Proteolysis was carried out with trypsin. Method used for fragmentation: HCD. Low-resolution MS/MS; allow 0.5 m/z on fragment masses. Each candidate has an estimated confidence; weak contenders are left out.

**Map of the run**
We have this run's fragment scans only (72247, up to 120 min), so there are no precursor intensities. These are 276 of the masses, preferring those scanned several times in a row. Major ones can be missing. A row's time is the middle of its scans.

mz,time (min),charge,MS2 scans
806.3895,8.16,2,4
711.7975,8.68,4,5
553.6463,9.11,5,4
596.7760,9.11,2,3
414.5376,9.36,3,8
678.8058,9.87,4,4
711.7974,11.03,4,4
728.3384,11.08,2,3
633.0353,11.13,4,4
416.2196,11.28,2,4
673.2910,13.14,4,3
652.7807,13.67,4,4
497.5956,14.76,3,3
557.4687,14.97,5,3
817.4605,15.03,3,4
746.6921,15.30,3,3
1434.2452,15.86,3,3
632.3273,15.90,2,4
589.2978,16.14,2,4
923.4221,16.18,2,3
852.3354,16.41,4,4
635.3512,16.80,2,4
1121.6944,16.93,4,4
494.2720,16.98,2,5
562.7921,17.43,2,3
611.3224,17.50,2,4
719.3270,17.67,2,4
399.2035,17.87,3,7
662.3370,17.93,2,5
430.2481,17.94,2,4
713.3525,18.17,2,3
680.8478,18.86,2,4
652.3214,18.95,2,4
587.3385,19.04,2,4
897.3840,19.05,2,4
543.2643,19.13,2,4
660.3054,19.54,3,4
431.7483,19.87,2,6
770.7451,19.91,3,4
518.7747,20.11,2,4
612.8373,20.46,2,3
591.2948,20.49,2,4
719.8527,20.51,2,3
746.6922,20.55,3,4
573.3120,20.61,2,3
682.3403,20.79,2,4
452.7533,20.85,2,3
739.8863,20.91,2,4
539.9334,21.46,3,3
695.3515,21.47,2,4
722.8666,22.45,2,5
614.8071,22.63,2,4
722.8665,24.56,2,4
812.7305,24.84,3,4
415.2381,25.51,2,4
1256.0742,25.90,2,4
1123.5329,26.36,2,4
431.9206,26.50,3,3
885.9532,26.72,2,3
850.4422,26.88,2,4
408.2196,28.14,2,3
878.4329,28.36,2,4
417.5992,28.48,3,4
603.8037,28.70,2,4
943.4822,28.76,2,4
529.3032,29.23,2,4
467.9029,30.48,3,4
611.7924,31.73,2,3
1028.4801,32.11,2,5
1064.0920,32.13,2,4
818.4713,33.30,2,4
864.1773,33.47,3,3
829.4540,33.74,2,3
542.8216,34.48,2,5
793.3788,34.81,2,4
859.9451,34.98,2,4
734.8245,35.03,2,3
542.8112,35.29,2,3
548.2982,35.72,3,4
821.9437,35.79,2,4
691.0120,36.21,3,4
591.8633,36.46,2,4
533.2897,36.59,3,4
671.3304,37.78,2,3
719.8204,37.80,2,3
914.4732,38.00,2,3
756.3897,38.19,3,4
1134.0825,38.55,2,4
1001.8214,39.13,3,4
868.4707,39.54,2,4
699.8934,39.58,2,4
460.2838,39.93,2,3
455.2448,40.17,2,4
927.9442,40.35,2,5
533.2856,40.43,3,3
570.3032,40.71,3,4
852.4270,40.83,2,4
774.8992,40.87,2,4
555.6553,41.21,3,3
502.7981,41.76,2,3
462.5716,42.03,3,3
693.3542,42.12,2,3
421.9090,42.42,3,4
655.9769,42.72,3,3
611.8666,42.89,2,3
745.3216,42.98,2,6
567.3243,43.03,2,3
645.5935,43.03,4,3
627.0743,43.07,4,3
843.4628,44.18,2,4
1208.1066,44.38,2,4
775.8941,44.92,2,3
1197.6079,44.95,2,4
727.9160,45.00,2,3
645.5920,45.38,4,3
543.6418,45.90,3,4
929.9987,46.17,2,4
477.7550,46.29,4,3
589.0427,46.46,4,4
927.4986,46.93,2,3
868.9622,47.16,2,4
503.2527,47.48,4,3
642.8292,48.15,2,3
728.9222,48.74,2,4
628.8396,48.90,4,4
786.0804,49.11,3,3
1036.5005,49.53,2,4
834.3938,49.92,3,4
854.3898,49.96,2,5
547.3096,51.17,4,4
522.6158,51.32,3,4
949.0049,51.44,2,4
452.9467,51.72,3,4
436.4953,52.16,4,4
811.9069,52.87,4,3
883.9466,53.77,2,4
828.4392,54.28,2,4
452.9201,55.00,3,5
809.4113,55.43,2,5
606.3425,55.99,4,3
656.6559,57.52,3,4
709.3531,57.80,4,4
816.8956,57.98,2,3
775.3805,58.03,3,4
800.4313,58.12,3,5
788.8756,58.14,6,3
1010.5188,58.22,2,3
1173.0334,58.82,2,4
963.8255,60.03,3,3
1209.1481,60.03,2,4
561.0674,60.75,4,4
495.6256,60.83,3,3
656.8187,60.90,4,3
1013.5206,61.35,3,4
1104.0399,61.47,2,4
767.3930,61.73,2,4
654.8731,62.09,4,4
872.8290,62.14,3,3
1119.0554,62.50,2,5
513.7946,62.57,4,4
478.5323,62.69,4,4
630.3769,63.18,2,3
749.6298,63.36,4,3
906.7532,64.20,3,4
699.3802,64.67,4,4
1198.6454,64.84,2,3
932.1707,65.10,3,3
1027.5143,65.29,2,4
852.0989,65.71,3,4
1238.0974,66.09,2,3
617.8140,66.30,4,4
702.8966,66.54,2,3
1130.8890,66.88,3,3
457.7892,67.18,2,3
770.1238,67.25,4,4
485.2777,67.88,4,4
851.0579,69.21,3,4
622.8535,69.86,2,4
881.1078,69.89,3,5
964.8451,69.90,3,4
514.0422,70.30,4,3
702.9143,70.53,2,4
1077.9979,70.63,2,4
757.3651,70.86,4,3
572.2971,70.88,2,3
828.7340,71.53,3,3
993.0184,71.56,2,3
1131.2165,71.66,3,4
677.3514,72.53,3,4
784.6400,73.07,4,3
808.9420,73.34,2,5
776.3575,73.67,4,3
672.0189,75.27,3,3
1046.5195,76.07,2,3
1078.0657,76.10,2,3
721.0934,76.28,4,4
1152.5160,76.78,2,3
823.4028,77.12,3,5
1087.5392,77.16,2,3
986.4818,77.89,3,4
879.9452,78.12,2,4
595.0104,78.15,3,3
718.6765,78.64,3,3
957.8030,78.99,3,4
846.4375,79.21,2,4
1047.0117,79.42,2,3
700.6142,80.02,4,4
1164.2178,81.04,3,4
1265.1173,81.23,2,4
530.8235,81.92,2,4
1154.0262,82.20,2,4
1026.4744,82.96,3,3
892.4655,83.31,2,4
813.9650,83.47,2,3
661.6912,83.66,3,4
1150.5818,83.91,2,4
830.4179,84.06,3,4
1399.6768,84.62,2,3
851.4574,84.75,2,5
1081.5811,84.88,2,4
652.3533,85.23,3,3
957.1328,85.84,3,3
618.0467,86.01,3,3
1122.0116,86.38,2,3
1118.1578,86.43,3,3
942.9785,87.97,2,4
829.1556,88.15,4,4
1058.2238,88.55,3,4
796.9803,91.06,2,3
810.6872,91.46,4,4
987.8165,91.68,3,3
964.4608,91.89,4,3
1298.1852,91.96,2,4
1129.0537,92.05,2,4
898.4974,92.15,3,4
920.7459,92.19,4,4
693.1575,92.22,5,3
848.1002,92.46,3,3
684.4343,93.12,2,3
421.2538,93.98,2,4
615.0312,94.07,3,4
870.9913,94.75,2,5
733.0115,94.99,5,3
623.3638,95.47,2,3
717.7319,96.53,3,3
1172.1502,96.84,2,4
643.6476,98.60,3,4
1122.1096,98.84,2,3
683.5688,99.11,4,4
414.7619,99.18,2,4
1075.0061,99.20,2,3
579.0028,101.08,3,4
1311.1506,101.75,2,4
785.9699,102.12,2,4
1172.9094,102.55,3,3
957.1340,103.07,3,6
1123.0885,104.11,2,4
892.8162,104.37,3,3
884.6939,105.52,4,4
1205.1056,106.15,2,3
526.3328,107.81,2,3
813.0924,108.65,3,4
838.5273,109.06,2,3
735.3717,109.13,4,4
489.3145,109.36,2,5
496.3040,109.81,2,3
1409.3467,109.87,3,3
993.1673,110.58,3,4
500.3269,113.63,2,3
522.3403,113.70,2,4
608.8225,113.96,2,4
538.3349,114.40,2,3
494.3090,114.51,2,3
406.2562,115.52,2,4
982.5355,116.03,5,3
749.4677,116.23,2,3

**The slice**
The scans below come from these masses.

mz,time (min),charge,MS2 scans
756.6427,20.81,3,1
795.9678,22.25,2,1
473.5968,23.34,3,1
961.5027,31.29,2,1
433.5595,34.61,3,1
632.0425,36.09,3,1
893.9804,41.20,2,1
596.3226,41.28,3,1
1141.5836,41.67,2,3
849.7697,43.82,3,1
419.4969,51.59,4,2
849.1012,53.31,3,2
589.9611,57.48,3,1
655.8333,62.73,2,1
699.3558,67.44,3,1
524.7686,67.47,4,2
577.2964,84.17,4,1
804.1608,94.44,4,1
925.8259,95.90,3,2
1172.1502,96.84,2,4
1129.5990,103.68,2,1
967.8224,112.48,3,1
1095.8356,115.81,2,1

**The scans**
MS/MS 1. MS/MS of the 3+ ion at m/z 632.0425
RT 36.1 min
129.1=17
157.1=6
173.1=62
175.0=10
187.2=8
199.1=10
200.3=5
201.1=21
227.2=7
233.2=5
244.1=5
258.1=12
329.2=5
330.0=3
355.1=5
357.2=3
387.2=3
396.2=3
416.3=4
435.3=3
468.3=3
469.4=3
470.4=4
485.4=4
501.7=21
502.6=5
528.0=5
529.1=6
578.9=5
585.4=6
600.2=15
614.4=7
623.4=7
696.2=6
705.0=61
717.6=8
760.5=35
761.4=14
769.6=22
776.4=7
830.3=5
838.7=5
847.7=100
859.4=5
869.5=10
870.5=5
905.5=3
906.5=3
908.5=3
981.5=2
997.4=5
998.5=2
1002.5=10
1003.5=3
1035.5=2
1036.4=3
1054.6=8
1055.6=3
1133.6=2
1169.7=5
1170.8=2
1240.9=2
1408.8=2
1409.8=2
Peptide candidates:
1. ISREPVFQPEKPIILK | low
2. LLQAQLEEQLQAKLLR | very low
Another sequence also explains some of the peaks.
Marked peaks, taking the likeliest candidate:
129.1: y1-H2O
173.1: a2
187.2: y3²⁺
201.1: b2
329.2: a3
357.2: b3
528.0: b9²⁺
705.0: y12²⁺ or b12²⁺
760.5: y13-H2O²⁺
769.6: y13²⁺
847.7: y14²⁺
1054.6: b9
1055.6: b9 isotope

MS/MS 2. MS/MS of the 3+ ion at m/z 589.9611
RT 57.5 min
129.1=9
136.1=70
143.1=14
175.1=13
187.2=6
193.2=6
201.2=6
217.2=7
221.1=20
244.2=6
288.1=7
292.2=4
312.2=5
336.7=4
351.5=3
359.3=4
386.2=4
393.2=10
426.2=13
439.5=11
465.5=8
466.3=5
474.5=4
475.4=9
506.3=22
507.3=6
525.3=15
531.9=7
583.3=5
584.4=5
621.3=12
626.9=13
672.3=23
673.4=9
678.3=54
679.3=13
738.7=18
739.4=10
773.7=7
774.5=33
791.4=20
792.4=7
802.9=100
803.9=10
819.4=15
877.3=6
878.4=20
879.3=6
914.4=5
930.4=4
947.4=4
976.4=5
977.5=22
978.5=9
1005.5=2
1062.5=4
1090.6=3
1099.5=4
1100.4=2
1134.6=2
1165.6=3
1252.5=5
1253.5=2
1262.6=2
Peptide candidates:
1. YGASVRQ[Deamidated]DVLGDLMSR | high
Marked peaks:
136.1: imm(Y)
175.1: y1
193.2: a2
221.1: b2
244.2: y2-H2O
292.2: b3
393.2: y3
439.5: b8²⁺
506.3: y4
507.3: y4 isotope
621.3: y5
678.3: y6
679.3: y6 isotope
738.7: y13²⁺
774.5: y14²⁺
791.4: y7
792.4: y7 isotope
802.9: y15²⁺
878.4: b8
879.3: b8 isotope
977.5: b9
978.5: b9 isotope
1005.5: y9
1090.6: b10
1134.6: y10
1262.6: b12

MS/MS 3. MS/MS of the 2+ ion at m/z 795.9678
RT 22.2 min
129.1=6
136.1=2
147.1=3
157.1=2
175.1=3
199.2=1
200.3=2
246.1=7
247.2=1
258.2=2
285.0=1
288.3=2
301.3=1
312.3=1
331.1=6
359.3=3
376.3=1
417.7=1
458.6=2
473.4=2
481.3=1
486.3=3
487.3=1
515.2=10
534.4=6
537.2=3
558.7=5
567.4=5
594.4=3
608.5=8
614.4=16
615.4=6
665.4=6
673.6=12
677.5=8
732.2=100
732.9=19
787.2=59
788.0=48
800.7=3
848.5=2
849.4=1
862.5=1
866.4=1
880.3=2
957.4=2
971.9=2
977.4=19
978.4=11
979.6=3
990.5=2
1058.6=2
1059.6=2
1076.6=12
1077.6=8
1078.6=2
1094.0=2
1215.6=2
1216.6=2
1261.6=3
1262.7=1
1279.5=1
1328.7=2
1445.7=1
Peptide candidates:
1. MNIRPLHDRVIVK | very high
Marked peaks:
129.1: y1-H2O
147.1: y1
331.1: a3
515.2: b4
567.4: b9²⁺
594.4: b5-H2O
614.4: y5
615.4: y5 isotope
673.6: y11²⁺ or b11²⁺
787.2: p-H2O²⁺
977.4: b8
978.4: b8 isotope
1076.6: y9
1077.6: y9 isotope

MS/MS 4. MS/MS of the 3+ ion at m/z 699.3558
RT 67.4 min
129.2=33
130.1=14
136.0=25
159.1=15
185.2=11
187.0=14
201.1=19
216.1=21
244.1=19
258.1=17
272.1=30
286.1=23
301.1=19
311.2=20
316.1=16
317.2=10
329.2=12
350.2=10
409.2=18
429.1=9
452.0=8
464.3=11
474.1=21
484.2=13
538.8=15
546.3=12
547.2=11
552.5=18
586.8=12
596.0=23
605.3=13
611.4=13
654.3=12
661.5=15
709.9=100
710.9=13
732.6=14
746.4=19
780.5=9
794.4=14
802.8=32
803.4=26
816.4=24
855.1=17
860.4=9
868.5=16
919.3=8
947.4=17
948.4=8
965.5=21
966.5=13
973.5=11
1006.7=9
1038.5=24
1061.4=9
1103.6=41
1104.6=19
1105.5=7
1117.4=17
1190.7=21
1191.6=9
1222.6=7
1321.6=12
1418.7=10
Peptide candidates:
1. AGSLYWPMSPFLSLHHPR | very high
Marked peaks:
129.2: b2
136.0: imm(Y)
159.1: imm(W)
216.1: b3
272.1: y2
301.1: a4
311.2: b4-H2O
329.2: b4
409.2: y3
546.3: y4
552.5: y9²⁺
586.8: y10-H2O²⁺
596.0: y10²⁺
661.5: y11²⁺
709.9: y12²⁺
746.4: y6
802.8: y13²⁺
1103.6: y9
1104.6: y9 isotope
1190.7: y10
1191.6: y10 isotope
1321.6: y11
1418.7: y12

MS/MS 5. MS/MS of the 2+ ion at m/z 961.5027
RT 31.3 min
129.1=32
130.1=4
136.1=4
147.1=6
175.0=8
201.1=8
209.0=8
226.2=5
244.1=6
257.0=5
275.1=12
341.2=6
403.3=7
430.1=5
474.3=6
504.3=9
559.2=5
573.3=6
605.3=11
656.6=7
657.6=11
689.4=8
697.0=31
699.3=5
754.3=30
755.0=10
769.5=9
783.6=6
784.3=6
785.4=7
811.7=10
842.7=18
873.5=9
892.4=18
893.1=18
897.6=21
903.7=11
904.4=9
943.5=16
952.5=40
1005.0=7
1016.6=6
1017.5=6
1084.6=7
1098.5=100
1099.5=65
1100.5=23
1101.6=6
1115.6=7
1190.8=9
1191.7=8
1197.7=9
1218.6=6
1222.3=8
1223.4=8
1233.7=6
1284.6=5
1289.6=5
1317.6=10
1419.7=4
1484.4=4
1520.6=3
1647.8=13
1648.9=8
Peptide candidates:
1. DLAN[Deamidated]DGYRAIQVTTGAKK | moderate
2. DLANDGYRAIQ[Deamidated]VTTGAKK | very low
The peaks do not settle the modification site.
Marked peaks, taking the likeliest candidate:
129.1: y1-H2O
136.1: imm(Y)
147.1: y1
201.1: a2
275.1: y2
403.3: y4
504.3: y5
559.2: a6
605.3: y6
697.0: y13²⁺
754.3: y14²⁺
904.4: y17²⁺
952.5: p-H2O²⁺
1016.6: y10
1218.6: b11
1289.6: a12
1317.6: b12
1647.8: b16
1648.9: b16 isotope

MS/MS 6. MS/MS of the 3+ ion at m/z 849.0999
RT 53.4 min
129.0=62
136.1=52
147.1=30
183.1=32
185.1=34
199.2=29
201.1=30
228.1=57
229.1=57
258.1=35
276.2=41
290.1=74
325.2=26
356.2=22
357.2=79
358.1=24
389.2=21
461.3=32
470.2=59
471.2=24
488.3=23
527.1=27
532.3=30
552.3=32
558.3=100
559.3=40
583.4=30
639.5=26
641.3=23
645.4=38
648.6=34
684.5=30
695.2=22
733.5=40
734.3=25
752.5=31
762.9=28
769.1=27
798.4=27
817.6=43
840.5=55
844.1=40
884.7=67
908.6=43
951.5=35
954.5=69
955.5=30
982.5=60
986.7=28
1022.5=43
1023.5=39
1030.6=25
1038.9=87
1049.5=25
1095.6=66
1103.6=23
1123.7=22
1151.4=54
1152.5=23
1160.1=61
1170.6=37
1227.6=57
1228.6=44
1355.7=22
Peptide candidates:
1. GAVEIIFKGHQDVEAAQAEYVE[Methyl]K | low
2. GAVEIIFKGHQDVEAAQAE[Methyl]YVEK | very low
The peaks do not settle the modification site.
Marked peaks, taking the likeliest candidate:
129.0: b2
136.1: imm(Y)
147.1: y1
228.1: b3
290.1: y2
357.2: b4
358.1: b4 isotope
389.2: y3
470.2: b5
471.2: b5 isotope
532.3: b15³⁺
552.3: y4
583.4: b6
639.5: b12-H2O²⁺
648.6: b12²⁺
752.5: y6
798.4: b15²⁺
908.6: y16²⁺
951.5: y8
982.5: y17²⁺
1022.5: y9
1038.9: y18²⁺
1151.4: y10
1152.5: y10 isotope

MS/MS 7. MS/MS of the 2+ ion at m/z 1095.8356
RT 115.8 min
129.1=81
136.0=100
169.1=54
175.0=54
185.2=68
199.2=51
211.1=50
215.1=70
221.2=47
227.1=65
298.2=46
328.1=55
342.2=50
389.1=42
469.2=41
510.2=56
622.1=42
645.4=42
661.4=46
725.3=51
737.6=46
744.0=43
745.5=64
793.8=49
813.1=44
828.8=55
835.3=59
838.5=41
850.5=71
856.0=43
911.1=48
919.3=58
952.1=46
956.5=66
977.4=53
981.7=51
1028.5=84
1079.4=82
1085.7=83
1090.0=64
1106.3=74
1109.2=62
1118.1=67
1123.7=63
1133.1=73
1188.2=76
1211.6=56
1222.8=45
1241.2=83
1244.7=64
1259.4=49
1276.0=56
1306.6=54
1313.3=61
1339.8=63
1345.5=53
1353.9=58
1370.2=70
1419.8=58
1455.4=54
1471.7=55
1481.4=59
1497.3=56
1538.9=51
Peptide candidates: none found

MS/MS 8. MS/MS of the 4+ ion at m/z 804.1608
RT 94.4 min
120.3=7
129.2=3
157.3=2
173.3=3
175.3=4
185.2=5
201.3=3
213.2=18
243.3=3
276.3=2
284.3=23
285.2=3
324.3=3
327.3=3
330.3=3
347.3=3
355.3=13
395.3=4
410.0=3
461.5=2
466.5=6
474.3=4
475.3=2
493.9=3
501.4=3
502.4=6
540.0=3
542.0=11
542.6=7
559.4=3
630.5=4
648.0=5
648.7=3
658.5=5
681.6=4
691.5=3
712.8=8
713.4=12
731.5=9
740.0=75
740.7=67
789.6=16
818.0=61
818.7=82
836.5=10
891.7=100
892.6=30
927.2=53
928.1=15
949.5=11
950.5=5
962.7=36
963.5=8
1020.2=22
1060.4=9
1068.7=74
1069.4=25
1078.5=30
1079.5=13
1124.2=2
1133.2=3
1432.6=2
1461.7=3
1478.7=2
Peptide candidates:
1. VGDKTTFSLEPDAAFGVPSPDLIQYFSRR | very high
Marked peaks:
120.3: imm(F)
129.2: a2
175.3: y1
501.4: b5
542.0: y8²⁺
648.0: y10²⁺
691.5: y11²⁺
712.8: y19³⁺
740.0: y12²⁺
789.6: y13²⁺
818.0: y14²⁺
836.5: b8
891.7: y15²⁺
927.2: y16²⁺
949.5: b9
950.5: b9 isotope
962.7: y17²⁺
1020.2: y18²⁺ or y27³⁺
1060.4: b10-H2O
1068.7: y19²⁺
1078.5: b10
1079.5: b10 isotope
1124.2: y20-H2O²⁺
1133.2: y20²⁺
1432.6: b14
1461.7: y12-NH3
1478.7: y12

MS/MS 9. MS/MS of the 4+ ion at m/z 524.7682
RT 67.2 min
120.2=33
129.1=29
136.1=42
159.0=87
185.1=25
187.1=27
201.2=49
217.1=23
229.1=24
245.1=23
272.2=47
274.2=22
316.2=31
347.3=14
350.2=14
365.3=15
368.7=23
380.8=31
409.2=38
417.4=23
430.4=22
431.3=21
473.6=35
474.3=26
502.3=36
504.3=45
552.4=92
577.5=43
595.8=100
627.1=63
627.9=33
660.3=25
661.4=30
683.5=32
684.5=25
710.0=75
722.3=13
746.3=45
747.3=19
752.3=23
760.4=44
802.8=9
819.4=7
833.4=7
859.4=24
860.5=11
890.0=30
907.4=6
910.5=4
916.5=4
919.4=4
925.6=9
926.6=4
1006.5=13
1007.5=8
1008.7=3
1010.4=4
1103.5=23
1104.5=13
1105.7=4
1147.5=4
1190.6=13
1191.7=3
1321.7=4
The same neutral mass as scan 4, in a different charge state and at about the same time. Shared peaks include scan 4's y9, y9²⁺, y10, y10²⁺, y11, y11²⁺, y12²⁺ and y13²⁺.
Peptide candidates:
1. AGSLYWPMSPFLSLHHPR | very high
Marked peaks:
120.2: imm(F)
129.1: b2
136.1: imm(Y)
159.0: imm(W)
272.2: y2
368.7: y9³⁺
409.2: y3
430.4: y7²⁺
473.6: y12³⁺
474.3: b5-H2O
552.4: y9²⁺
595.8: y10²⁺
660.3: b6-H2O
661.4: y11²⁺
710.0: y12²⁺
746.3: y6
747.3: y6 isotope
802.8: y13²⁺
859.4: y7
860.5: y7 isotope
1006.5: y8
1007.5: y8 isotope
1103.5: y9
1104.5: y9 isotope
1190.6: y10
1191.7: y10 isotope
1321.7: y11

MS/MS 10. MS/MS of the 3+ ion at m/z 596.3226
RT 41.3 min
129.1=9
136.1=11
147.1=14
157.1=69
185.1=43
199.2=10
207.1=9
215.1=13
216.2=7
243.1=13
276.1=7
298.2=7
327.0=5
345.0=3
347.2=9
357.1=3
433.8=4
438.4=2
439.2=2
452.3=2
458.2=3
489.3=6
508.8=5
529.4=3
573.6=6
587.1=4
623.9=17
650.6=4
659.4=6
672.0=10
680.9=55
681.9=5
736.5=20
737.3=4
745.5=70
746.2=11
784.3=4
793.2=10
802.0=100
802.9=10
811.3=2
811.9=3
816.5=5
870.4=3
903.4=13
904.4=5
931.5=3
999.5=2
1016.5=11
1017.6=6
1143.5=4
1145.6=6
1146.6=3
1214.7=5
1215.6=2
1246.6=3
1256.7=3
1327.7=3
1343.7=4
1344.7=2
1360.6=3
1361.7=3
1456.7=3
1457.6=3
Peptide candidates:
1. ALLENTELSAREIAEK | very high
Marked peaks:
129.1: y1-H2O
147.1: y1
157.1: a2
185.1: b2
276.1: y2
298.2: b3
347.2: y3
433.8: b8-H2O²⁺
452.3: y8²⁺
508.8: y9²⁺
623.9: y11²⁺
672.0: y12-H2O²⁺
680.9: y12²⁺
736.5: y13-H2O²⁺
745.5: y6 or y13²⁺
793.2: y14-H2O²⁺
802.0: y14²⁺
811.9: b15-H2O²⁺
816.5: y7
903.4: y8
904.4: y8 isotope
999.5: y9-NH3
1016.5: y9
1017.6: y9 isotope
1145.6: y10
1146.6: y10 isotope
1246.6: y11
1327.7: b12
1343.7: y12-NH3
1344.7: y12-NH3 isotope
1360.6: y12
1361.7: y12 isotope

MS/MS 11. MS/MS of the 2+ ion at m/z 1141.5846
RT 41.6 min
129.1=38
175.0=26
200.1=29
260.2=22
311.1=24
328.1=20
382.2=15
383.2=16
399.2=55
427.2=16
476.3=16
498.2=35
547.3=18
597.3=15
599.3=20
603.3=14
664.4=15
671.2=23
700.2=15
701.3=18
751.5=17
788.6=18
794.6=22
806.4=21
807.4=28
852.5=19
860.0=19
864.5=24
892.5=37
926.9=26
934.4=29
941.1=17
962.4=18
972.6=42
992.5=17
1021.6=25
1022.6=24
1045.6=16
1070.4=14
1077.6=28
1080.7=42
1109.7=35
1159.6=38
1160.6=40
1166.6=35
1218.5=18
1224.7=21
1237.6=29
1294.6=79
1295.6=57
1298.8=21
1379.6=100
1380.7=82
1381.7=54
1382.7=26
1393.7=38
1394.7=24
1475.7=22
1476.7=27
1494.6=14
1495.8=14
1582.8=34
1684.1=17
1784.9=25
Peptide candidates:
1. AQQAVTTSTVGASSSVSTAAESLK at M+1 | very high
Marked peaks:
129.1: y1-H2O
200.1: b2
260.2: y2
311.1: b3-NH3
328.1: b3
382.2: b4-NH3
399.2: b4
476.3: y4
498.2: b5
547.3: y5
599.3: b6
701.3: y7-H2O
806.4: y8
892.5: y19²⁺
992.5: y10
1166.6: y12
1237.6: y13
1294.6: y14
1295.6: y14 isotope
1393.7: y15
1394.7: y15 isotope
1475.7: b16
1476.7: y16-H2O
1494.6: y16
1495.8: y16 isotope

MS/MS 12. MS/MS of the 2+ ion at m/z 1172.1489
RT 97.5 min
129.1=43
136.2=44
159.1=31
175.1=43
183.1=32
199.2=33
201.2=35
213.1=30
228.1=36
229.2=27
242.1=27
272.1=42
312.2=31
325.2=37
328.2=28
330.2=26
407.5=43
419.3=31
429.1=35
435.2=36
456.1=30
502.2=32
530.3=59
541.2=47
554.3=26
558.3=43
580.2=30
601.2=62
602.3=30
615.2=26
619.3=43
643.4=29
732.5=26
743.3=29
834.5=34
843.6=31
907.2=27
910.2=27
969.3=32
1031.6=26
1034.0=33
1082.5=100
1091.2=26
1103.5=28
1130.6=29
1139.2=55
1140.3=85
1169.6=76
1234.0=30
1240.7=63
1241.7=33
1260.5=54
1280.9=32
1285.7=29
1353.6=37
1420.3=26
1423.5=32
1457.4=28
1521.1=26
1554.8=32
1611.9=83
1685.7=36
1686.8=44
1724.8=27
Peptide candidates:
1. TVAYIAIGSNLASPLEQVNAALK | very high
Marked peaks:
129.1: y1-H2O
136.2: imm(Y)
183.1: b2-H2O
201.2: b2
242.1: y2-H2O
272.1: b3
435.2: b4
530.3: b5-H2O
601.2: b6-H2O
602.3: b6-H2O isotope
615.2: y6
619.3: b6
732.5: b7
743.3: y7
1082.5: y10
1103.5: b11
1169.6: y11
1240.7: y12
1241.7: y12 isotope
1353.6: y13
1554.8: y15
1611.9: y16
1724.8: y17

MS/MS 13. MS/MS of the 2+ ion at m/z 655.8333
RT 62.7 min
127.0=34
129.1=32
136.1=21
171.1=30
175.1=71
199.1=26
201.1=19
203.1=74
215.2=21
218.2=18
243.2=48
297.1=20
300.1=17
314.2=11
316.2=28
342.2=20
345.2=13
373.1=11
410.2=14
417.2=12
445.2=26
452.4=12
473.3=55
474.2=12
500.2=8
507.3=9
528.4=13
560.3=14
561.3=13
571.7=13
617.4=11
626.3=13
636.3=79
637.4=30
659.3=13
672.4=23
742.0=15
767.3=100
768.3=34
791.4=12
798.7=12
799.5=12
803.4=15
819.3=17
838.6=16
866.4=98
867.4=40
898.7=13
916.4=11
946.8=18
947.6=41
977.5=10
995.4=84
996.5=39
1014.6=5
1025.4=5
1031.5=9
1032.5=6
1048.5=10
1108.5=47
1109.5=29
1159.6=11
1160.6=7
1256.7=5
Peptide candidates:
1. AMLEVMYGAGLR | very high
Marked peaks:
136.1: imm(Y)
175.1: y1 or a2
203.1: b2
316.2: b3
345.2: y3
417.2: a4
445.2: b4
473.3: y5
474.2: y5 isotope
636.3: y6
637.4: y6 isotope
767.3: y7
768.3: y7 isotope
866.4: y8
867.4: y8 isotope
977.5: y9-H2O
995.4: y9
996.5: y9 isotope
1108.5: y10
1109.5: y10 isotope

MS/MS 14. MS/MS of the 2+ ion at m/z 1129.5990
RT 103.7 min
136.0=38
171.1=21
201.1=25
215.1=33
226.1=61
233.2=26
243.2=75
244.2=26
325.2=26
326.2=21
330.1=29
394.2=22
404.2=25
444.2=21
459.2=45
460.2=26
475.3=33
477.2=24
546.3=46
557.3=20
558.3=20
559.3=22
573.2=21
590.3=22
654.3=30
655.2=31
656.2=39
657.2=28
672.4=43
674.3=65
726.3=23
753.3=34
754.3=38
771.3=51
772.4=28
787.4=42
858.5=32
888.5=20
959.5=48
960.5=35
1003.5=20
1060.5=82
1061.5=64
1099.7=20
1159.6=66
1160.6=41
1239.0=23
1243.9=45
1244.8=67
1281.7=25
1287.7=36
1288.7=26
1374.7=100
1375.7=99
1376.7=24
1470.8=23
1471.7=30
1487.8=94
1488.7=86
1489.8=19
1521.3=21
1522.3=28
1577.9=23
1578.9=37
Peptide candidates:
1. VSLEENVLSQVTAAIQTAQEK | very high
Marked peaks:
404.2: y3
475.3: y4
558.3: b5
559.3: y5-NH3
654.3: b6-H2O
655.2: b6-NH3
672.4: b6
753.3: b7-H2O
754.3: b7-NH3
771.3: b7
772.4: b7 isotope
888.5: y8
959.5: y9
960.5: y9 isotope
1060.5: y10
1061.5: y10 isotope
1159.6: y11
1160.6: y11 isotope
1281.7: b12-H2O
1287.7: y12
1288.7: y12 isotope
1374.7: y13
1375.7: y13 isotope
1470.8: y14-NH3
1487.8: y14
1488.7: y14 isotope

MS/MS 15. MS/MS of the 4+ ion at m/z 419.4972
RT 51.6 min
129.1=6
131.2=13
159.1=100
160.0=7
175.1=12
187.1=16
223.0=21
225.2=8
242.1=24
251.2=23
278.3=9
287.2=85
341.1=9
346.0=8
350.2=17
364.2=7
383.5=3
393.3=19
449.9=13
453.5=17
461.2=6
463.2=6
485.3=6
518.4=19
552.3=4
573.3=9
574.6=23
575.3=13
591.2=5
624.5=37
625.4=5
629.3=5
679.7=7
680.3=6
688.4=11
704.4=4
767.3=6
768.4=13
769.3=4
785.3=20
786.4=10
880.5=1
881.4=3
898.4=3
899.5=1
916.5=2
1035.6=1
Peptide candidates:
1. SVLQVLHIPDERLR | very high
Marked peaks:
159.1: a2
175.1: y1
187.1: b2
223.0: y3²⁺
287.2: y4²⁺
346.0: y8³⁺
393.3: y6²⁺
449.9: y7²⁺
485.3: b9-H2O²⁺
518.4: y8²⁺
573.3: y4
574.6: y9²⁺
624.5: y10²⁺
688.4: y5 or y11²⁺
767.3: y6-H2O
768.4: y6-NH3
769.3: y6-NH3 isotope
785.3: y6
786.4: y6 isotope
881.4: y7-NH3
898.4: y7
899.5: y7 isotope
1035.6: y8

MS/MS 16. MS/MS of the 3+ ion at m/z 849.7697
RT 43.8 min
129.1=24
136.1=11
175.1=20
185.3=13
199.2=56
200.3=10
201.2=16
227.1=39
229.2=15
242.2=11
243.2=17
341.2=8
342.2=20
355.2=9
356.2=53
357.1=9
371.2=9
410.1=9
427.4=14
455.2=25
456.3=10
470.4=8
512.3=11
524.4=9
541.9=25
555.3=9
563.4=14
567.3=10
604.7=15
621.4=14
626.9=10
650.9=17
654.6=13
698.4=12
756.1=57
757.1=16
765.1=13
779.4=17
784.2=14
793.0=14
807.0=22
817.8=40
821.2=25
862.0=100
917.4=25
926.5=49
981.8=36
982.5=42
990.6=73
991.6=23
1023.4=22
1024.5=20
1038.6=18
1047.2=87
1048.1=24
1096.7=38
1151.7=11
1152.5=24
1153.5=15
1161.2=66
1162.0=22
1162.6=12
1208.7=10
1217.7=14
Peptide candidates:
1. ILEVLQEPDNHHVSAEDLYK[Acetyl]R | very low
Marked peaks:
136.1: imm(Y)
175.1: y1
199.2: a2
227.1: b2
356.2: b3
357.1: b3 isotope
455.2: b4
456.3: b4 isotope
512.3: y8²⁺
567.3: b10-H2O²⁺
621.4: y4
756.1: y12²⁺
862.0: y14²⁺
917.4: y15-H2O²⁺
926.5: y15²⁺
990.6: y16²⁺
1023.4: y8
1047.2: y17²⁺
1096.7: y18²⁺
1161.2: y19²⁺
1217.7: y20²⁺

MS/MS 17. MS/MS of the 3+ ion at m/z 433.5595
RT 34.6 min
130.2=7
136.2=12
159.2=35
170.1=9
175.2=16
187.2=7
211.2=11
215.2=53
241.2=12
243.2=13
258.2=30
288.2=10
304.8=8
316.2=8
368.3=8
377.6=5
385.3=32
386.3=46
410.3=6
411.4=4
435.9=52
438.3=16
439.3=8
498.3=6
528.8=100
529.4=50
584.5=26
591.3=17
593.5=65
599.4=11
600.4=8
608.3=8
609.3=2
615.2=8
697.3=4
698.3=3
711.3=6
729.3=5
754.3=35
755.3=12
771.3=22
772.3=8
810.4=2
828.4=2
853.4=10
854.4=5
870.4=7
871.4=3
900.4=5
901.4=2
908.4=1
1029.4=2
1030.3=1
Peptide candidates:
1. LEWVYGYRGR | very high
Marked peaks:
136.2: imm(Y)
159.2: imm(W)
175.2: y1
215.2: a2
243.2: b2
258.2: y6³⁺
304.8: y5²⁺
386.3: y6²⁺
435.9: y7²⁺
528.8: y8²⁺
584.5: y9-H2O²⁺
591.3: y5-NH3
593.5: y9²⁺
608.3: y5
609.3: y5 isotope
771.3: y6
772.3: y6 isotope
853.4: y7-NH3
854.4: y7-NH3 isotope
870.4: y7
871.4: y7 isotope

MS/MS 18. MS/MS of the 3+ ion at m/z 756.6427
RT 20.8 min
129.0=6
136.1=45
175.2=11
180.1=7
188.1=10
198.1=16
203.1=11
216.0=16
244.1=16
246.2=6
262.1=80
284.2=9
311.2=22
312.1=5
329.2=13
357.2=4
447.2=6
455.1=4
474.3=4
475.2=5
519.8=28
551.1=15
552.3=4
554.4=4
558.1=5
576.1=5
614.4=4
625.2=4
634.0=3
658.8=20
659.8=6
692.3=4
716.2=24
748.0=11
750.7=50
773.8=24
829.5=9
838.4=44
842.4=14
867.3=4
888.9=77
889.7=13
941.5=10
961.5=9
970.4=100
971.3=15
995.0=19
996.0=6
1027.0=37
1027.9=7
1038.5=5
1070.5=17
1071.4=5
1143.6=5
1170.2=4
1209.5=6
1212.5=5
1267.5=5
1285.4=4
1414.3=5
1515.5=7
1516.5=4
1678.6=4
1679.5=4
Peptide candidates:
1. QSIYTEDDYDERSDSSDSR | very high
Marked peaks:
136.1: imm(Y)
175.2: y1
188.1: a2
198.1: b2-H2O
216.0: b2
244.1: y2-H2O
262.1: y2
311.2: b3-H2O
329.2: b3
447.2: y4-NH3
455.1: y8²⁺
474.3: b4-H2O
475.2: b4-NH3
519.8: y9²⁺
551.1: y5
552.3: y5 isotope
558.1: b9²⁺
576.1: b5-NH3
658.8: y11²⁺
716.2: y12²⁺
750.7: p-H2O³⁺
773.8: y13²⁺
829.5: y14-H2O²⁺
838.4: y14²⁺
888.9: y15²⁺
961.5: y16-H2O²⁺
970.4: y16²⁺
995.0: b17-H2O²⁺
1027.0: y17²⁺
1038.5: y9
1070.5: y18²⁺
1212.5: b10-H2O
1515.5: b12
1516.5: b12 isotope

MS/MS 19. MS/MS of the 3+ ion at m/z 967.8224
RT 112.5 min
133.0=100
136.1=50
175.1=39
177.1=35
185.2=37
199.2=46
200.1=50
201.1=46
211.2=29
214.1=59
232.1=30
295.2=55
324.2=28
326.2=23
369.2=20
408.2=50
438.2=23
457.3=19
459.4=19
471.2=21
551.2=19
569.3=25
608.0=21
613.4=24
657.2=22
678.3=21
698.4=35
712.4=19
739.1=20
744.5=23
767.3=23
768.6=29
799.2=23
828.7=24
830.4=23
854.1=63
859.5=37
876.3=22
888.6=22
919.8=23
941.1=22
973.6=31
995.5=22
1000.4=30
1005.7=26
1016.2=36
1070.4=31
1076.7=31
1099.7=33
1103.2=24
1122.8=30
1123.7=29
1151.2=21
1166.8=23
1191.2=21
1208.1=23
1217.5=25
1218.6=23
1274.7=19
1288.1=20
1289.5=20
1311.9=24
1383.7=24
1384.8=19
Peptide candidates:
1. FM[Oxidation]LLLSTLYSLDAQAFAEATESLHGR at M+1 | high
Marked peaks:
136.1: imm(Y)
175.1: y1
185.2: y3²⁺
214.1: y2-H2O
232.1: y2
295.2: b2
369.2: y3
408.2: b3
569.3: y5
698.4: y6
744.5: y14²⁺
1016.2: b18²⁺
1070.4: y10
1166.8: b21²⁺
1217.5: y11
1218.6: y11 isotope

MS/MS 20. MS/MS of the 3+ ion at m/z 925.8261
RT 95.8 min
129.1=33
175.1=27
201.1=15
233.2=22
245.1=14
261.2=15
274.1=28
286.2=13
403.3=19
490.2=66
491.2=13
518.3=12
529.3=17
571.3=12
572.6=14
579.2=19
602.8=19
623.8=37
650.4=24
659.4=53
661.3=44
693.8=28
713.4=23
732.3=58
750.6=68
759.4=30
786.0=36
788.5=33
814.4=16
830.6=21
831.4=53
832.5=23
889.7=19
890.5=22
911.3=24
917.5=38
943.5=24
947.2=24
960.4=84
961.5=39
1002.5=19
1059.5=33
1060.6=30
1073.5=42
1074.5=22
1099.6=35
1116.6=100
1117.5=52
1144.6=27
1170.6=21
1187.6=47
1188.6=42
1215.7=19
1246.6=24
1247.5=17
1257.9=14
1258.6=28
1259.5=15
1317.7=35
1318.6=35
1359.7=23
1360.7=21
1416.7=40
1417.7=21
Peptide candidates:
1. LFGSIGTRDIADAVTAAGVEVAK[Carbamyl]SEVR | high
Marked peaks:
175.1: y1
233.2: a2
261.2: b2
274.1: y2
403.3: y3
490.2: y4
491.2: y4 isotope
518.3: b5
572.6: y17³⁺
623.8: b12²⁺
650.4: b13-H2O²⁺
659.4: b13²⁺
661.3: y5
732.3: y6
759.4: b15²⁺
830.6: b17²⁺
831.4: y7
943.5: y8-NH3
960.4: y8
961.5: y8 isotope
1059.5: y9
1099.6: y10-NH3
1116.6: y10
1117.5: y10 isotope
1170.6: y11-NH3
1187.6: y11
1188.6: y11 isotope
1246.6: b12
1247.5: b12 isotope
1258.6: y12
1259.5: y12 isotope
1317.7: b13
1318.6: b13 isotope
1359.7: y13
1360.7: y13 isotope
1416.7: b14
1417.7: b14 isotope

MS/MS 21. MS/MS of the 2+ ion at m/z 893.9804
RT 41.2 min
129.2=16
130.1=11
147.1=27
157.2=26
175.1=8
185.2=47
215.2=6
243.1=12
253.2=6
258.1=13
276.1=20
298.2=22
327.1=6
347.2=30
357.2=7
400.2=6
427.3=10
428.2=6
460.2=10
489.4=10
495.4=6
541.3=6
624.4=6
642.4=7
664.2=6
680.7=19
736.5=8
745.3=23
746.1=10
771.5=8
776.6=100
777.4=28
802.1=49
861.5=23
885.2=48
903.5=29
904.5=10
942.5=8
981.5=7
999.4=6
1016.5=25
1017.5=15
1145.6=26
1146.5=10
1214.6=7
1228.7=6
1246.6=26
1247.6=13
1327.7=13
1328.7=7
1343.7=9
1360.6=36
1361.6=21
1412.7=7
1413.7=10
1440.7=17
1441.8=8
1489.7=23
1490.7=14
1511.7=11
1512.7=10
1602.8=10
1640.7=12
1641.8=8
The same neutral mass as scan 10, at another charge and at about the same time. Shared peaks include scan 10's y2, y3, y8, y9, y10, y11, y12 and y14²⁺.
Peptide candidates:
1. ALLENTELSAREIAEK | very high
Marked peaks:
129.2: y1-H2O
147.1: y1
157.2: a2
185.2: b2
258.1: y2-H2O
276.1: y2
298.2: b3
347.2: y3
427.3: b4
460.2: y4
541.3: b5
624.4: b6-H2O
642.4: b6
736.5: y13-H2O²⁺
745.3: y6 or y13²⁺
771.5: b7
802.1: y14²⁺
885.2: p-H2O²⁺
903.5: y8
904.5: y8 isotope
999.4: y9-NH3
1016.5: y9
1017.5: y9 isotope
1145.6: y10
1146.5: y10 isotope
1228.7: y11-H2O
1246.6: y11
1247.6: y11 isotope
1327.7: b12
1328.7: b12 isotope
1343.7: y12-NH3
1360.6: y12
1361.6: y12 isotope
1412.7: a13
1440.7: b13
1441.8: b13 isotope
1489.7: y13
1490.7: y13 isotope
1511.7: b14
1512.7: b14 isotope
1602.8: y14
1640.7: b15
1641.8: b15 isotope

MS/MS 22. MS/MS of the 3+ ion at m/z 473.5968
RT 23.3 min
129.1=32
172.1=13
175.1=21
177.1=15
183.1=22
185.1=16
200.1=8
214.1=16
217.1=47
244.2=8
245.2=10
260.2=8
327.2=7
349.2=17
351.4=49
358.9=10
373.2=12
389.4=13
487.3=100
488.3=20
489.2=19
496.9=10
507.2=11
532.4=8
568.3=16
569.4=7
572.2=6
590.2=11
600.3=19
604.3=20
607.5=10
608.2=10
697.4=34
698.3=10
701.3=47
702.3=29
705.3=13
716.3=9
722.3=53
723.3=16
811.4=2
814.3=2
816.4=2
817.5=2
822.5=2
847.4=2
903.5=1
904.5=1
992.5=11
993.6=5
Peptide candidates:
1. KAYGSTNPINVVR | very high
Marked peaks:
172.1: a2
175.1: y1
183.1: b2-NH3
200.1: b2
244.2: y4²⁺
349.2: y6²⁺
373.2: y3
487.3: y4
488.3: y4 isotope
507.2: b5
590.2: b6-H2O
600.3: y5
608.2: b6
697.4: y6
698.3: y6 isotope
705.3: b7-NH3
722.3: b7
723.3: b7 isotope
811.4: y7

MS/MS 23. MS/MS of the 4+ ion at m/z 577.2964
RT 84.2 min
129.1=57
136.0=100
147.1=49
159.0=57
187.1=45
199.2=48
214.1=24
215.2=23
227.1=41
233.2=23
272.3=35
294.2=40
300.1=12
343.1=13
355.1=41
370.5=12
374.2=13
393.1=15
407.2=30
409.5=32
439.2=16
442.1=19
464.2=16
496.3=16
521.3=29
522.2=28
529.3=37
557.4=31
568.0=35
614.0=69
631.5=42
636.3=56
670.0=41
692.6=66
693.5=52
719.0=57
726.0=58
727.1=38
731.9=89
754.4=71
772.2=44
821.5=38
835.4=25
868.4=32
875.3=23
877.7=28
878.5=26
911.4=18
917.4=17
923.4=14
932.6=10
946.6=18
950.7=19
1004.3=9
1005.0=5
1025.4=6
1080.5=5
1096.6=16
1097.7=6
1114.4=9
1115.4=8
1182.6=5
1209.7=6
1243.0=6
Peptide candidates:
1. LWDHLEERFPLAYNDLFK | very high
Marked peaks:
129.1: y1-H2O
136.0: imm(Y)
147.1: y1
159.0: imm(W)
272.3: a2
294.2: y2
300.1: b2
407.2: y3
442.1: b10³⁺
614.0: b9²⁺
631.5: y15³⁺
636.3: y5
670.0: y16³⁺
692.6: y11²⁺
719.0: b11²⁺
731.9: y17³⁺
754.4: b12²⁺
821.5: y13²⁺
923.4: b7
946.6: y15²⁺
950.7: b15²⁺
1004.3: y16²⁺

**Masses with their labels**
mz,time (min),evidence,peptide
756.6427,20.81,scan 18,QSIYTEDDYDERSDSSDSR
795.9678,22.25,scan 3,MNIRPLHDRVIVK
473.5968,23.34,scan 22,KAYGSTNPINVVR
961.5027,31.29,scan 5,DLAN[Deamidated]DGYRAIQVTTGAKK (site uncertain)
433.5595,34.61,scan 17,LEWVYGYRGR
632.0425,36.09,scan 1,ISREPVFQPEKPIILK (only a guess)
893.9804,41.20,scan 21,ALLENTELSAREIAEK
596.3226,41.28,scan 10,ALLENTELSAREIAEK
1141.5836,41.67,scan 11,AQQAVTTSTVGASSSVSTAAESLK at M+1
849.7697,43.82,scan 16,ILEVLQEPDNHHVSAEDLYK[Acetyl]R (only a guess)
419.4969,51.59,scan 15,SVLQVLHIPDERLR
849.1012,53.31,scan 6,GAVEIIFKGHQDVEAAQAEYVE[Methyl]K (uncertain)
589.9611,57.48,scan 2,YGASVRQ[Deamidated]DVLGDLMSR
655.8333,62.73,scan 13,AMLEVMYGAGLR
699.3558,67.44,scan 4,AGSLYWPMSPFLSLHHPR
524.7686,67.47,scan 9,AGSLYWPMSPFLSLHHPR
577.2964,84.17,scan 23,LWDHLEERFPLAYNDLFK
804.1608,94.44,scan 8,VGDKTTFSLEPDAAFGVPSPDLIQYFSRR
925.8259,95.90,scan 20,LFGSIGTRDIADAVTAAGVEVAK[Carbamyl]SEVR
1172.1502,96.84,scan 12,TVAYIAIGSNLASPLEQVNAALK
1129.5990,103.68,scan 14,VSLEENVLSQVTAAIQTAQEK
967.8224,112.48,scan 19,FM[Oxidation]LLLSTLYSLDAQAFAEATESLHGR at M+1
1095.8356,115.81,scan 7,unassigned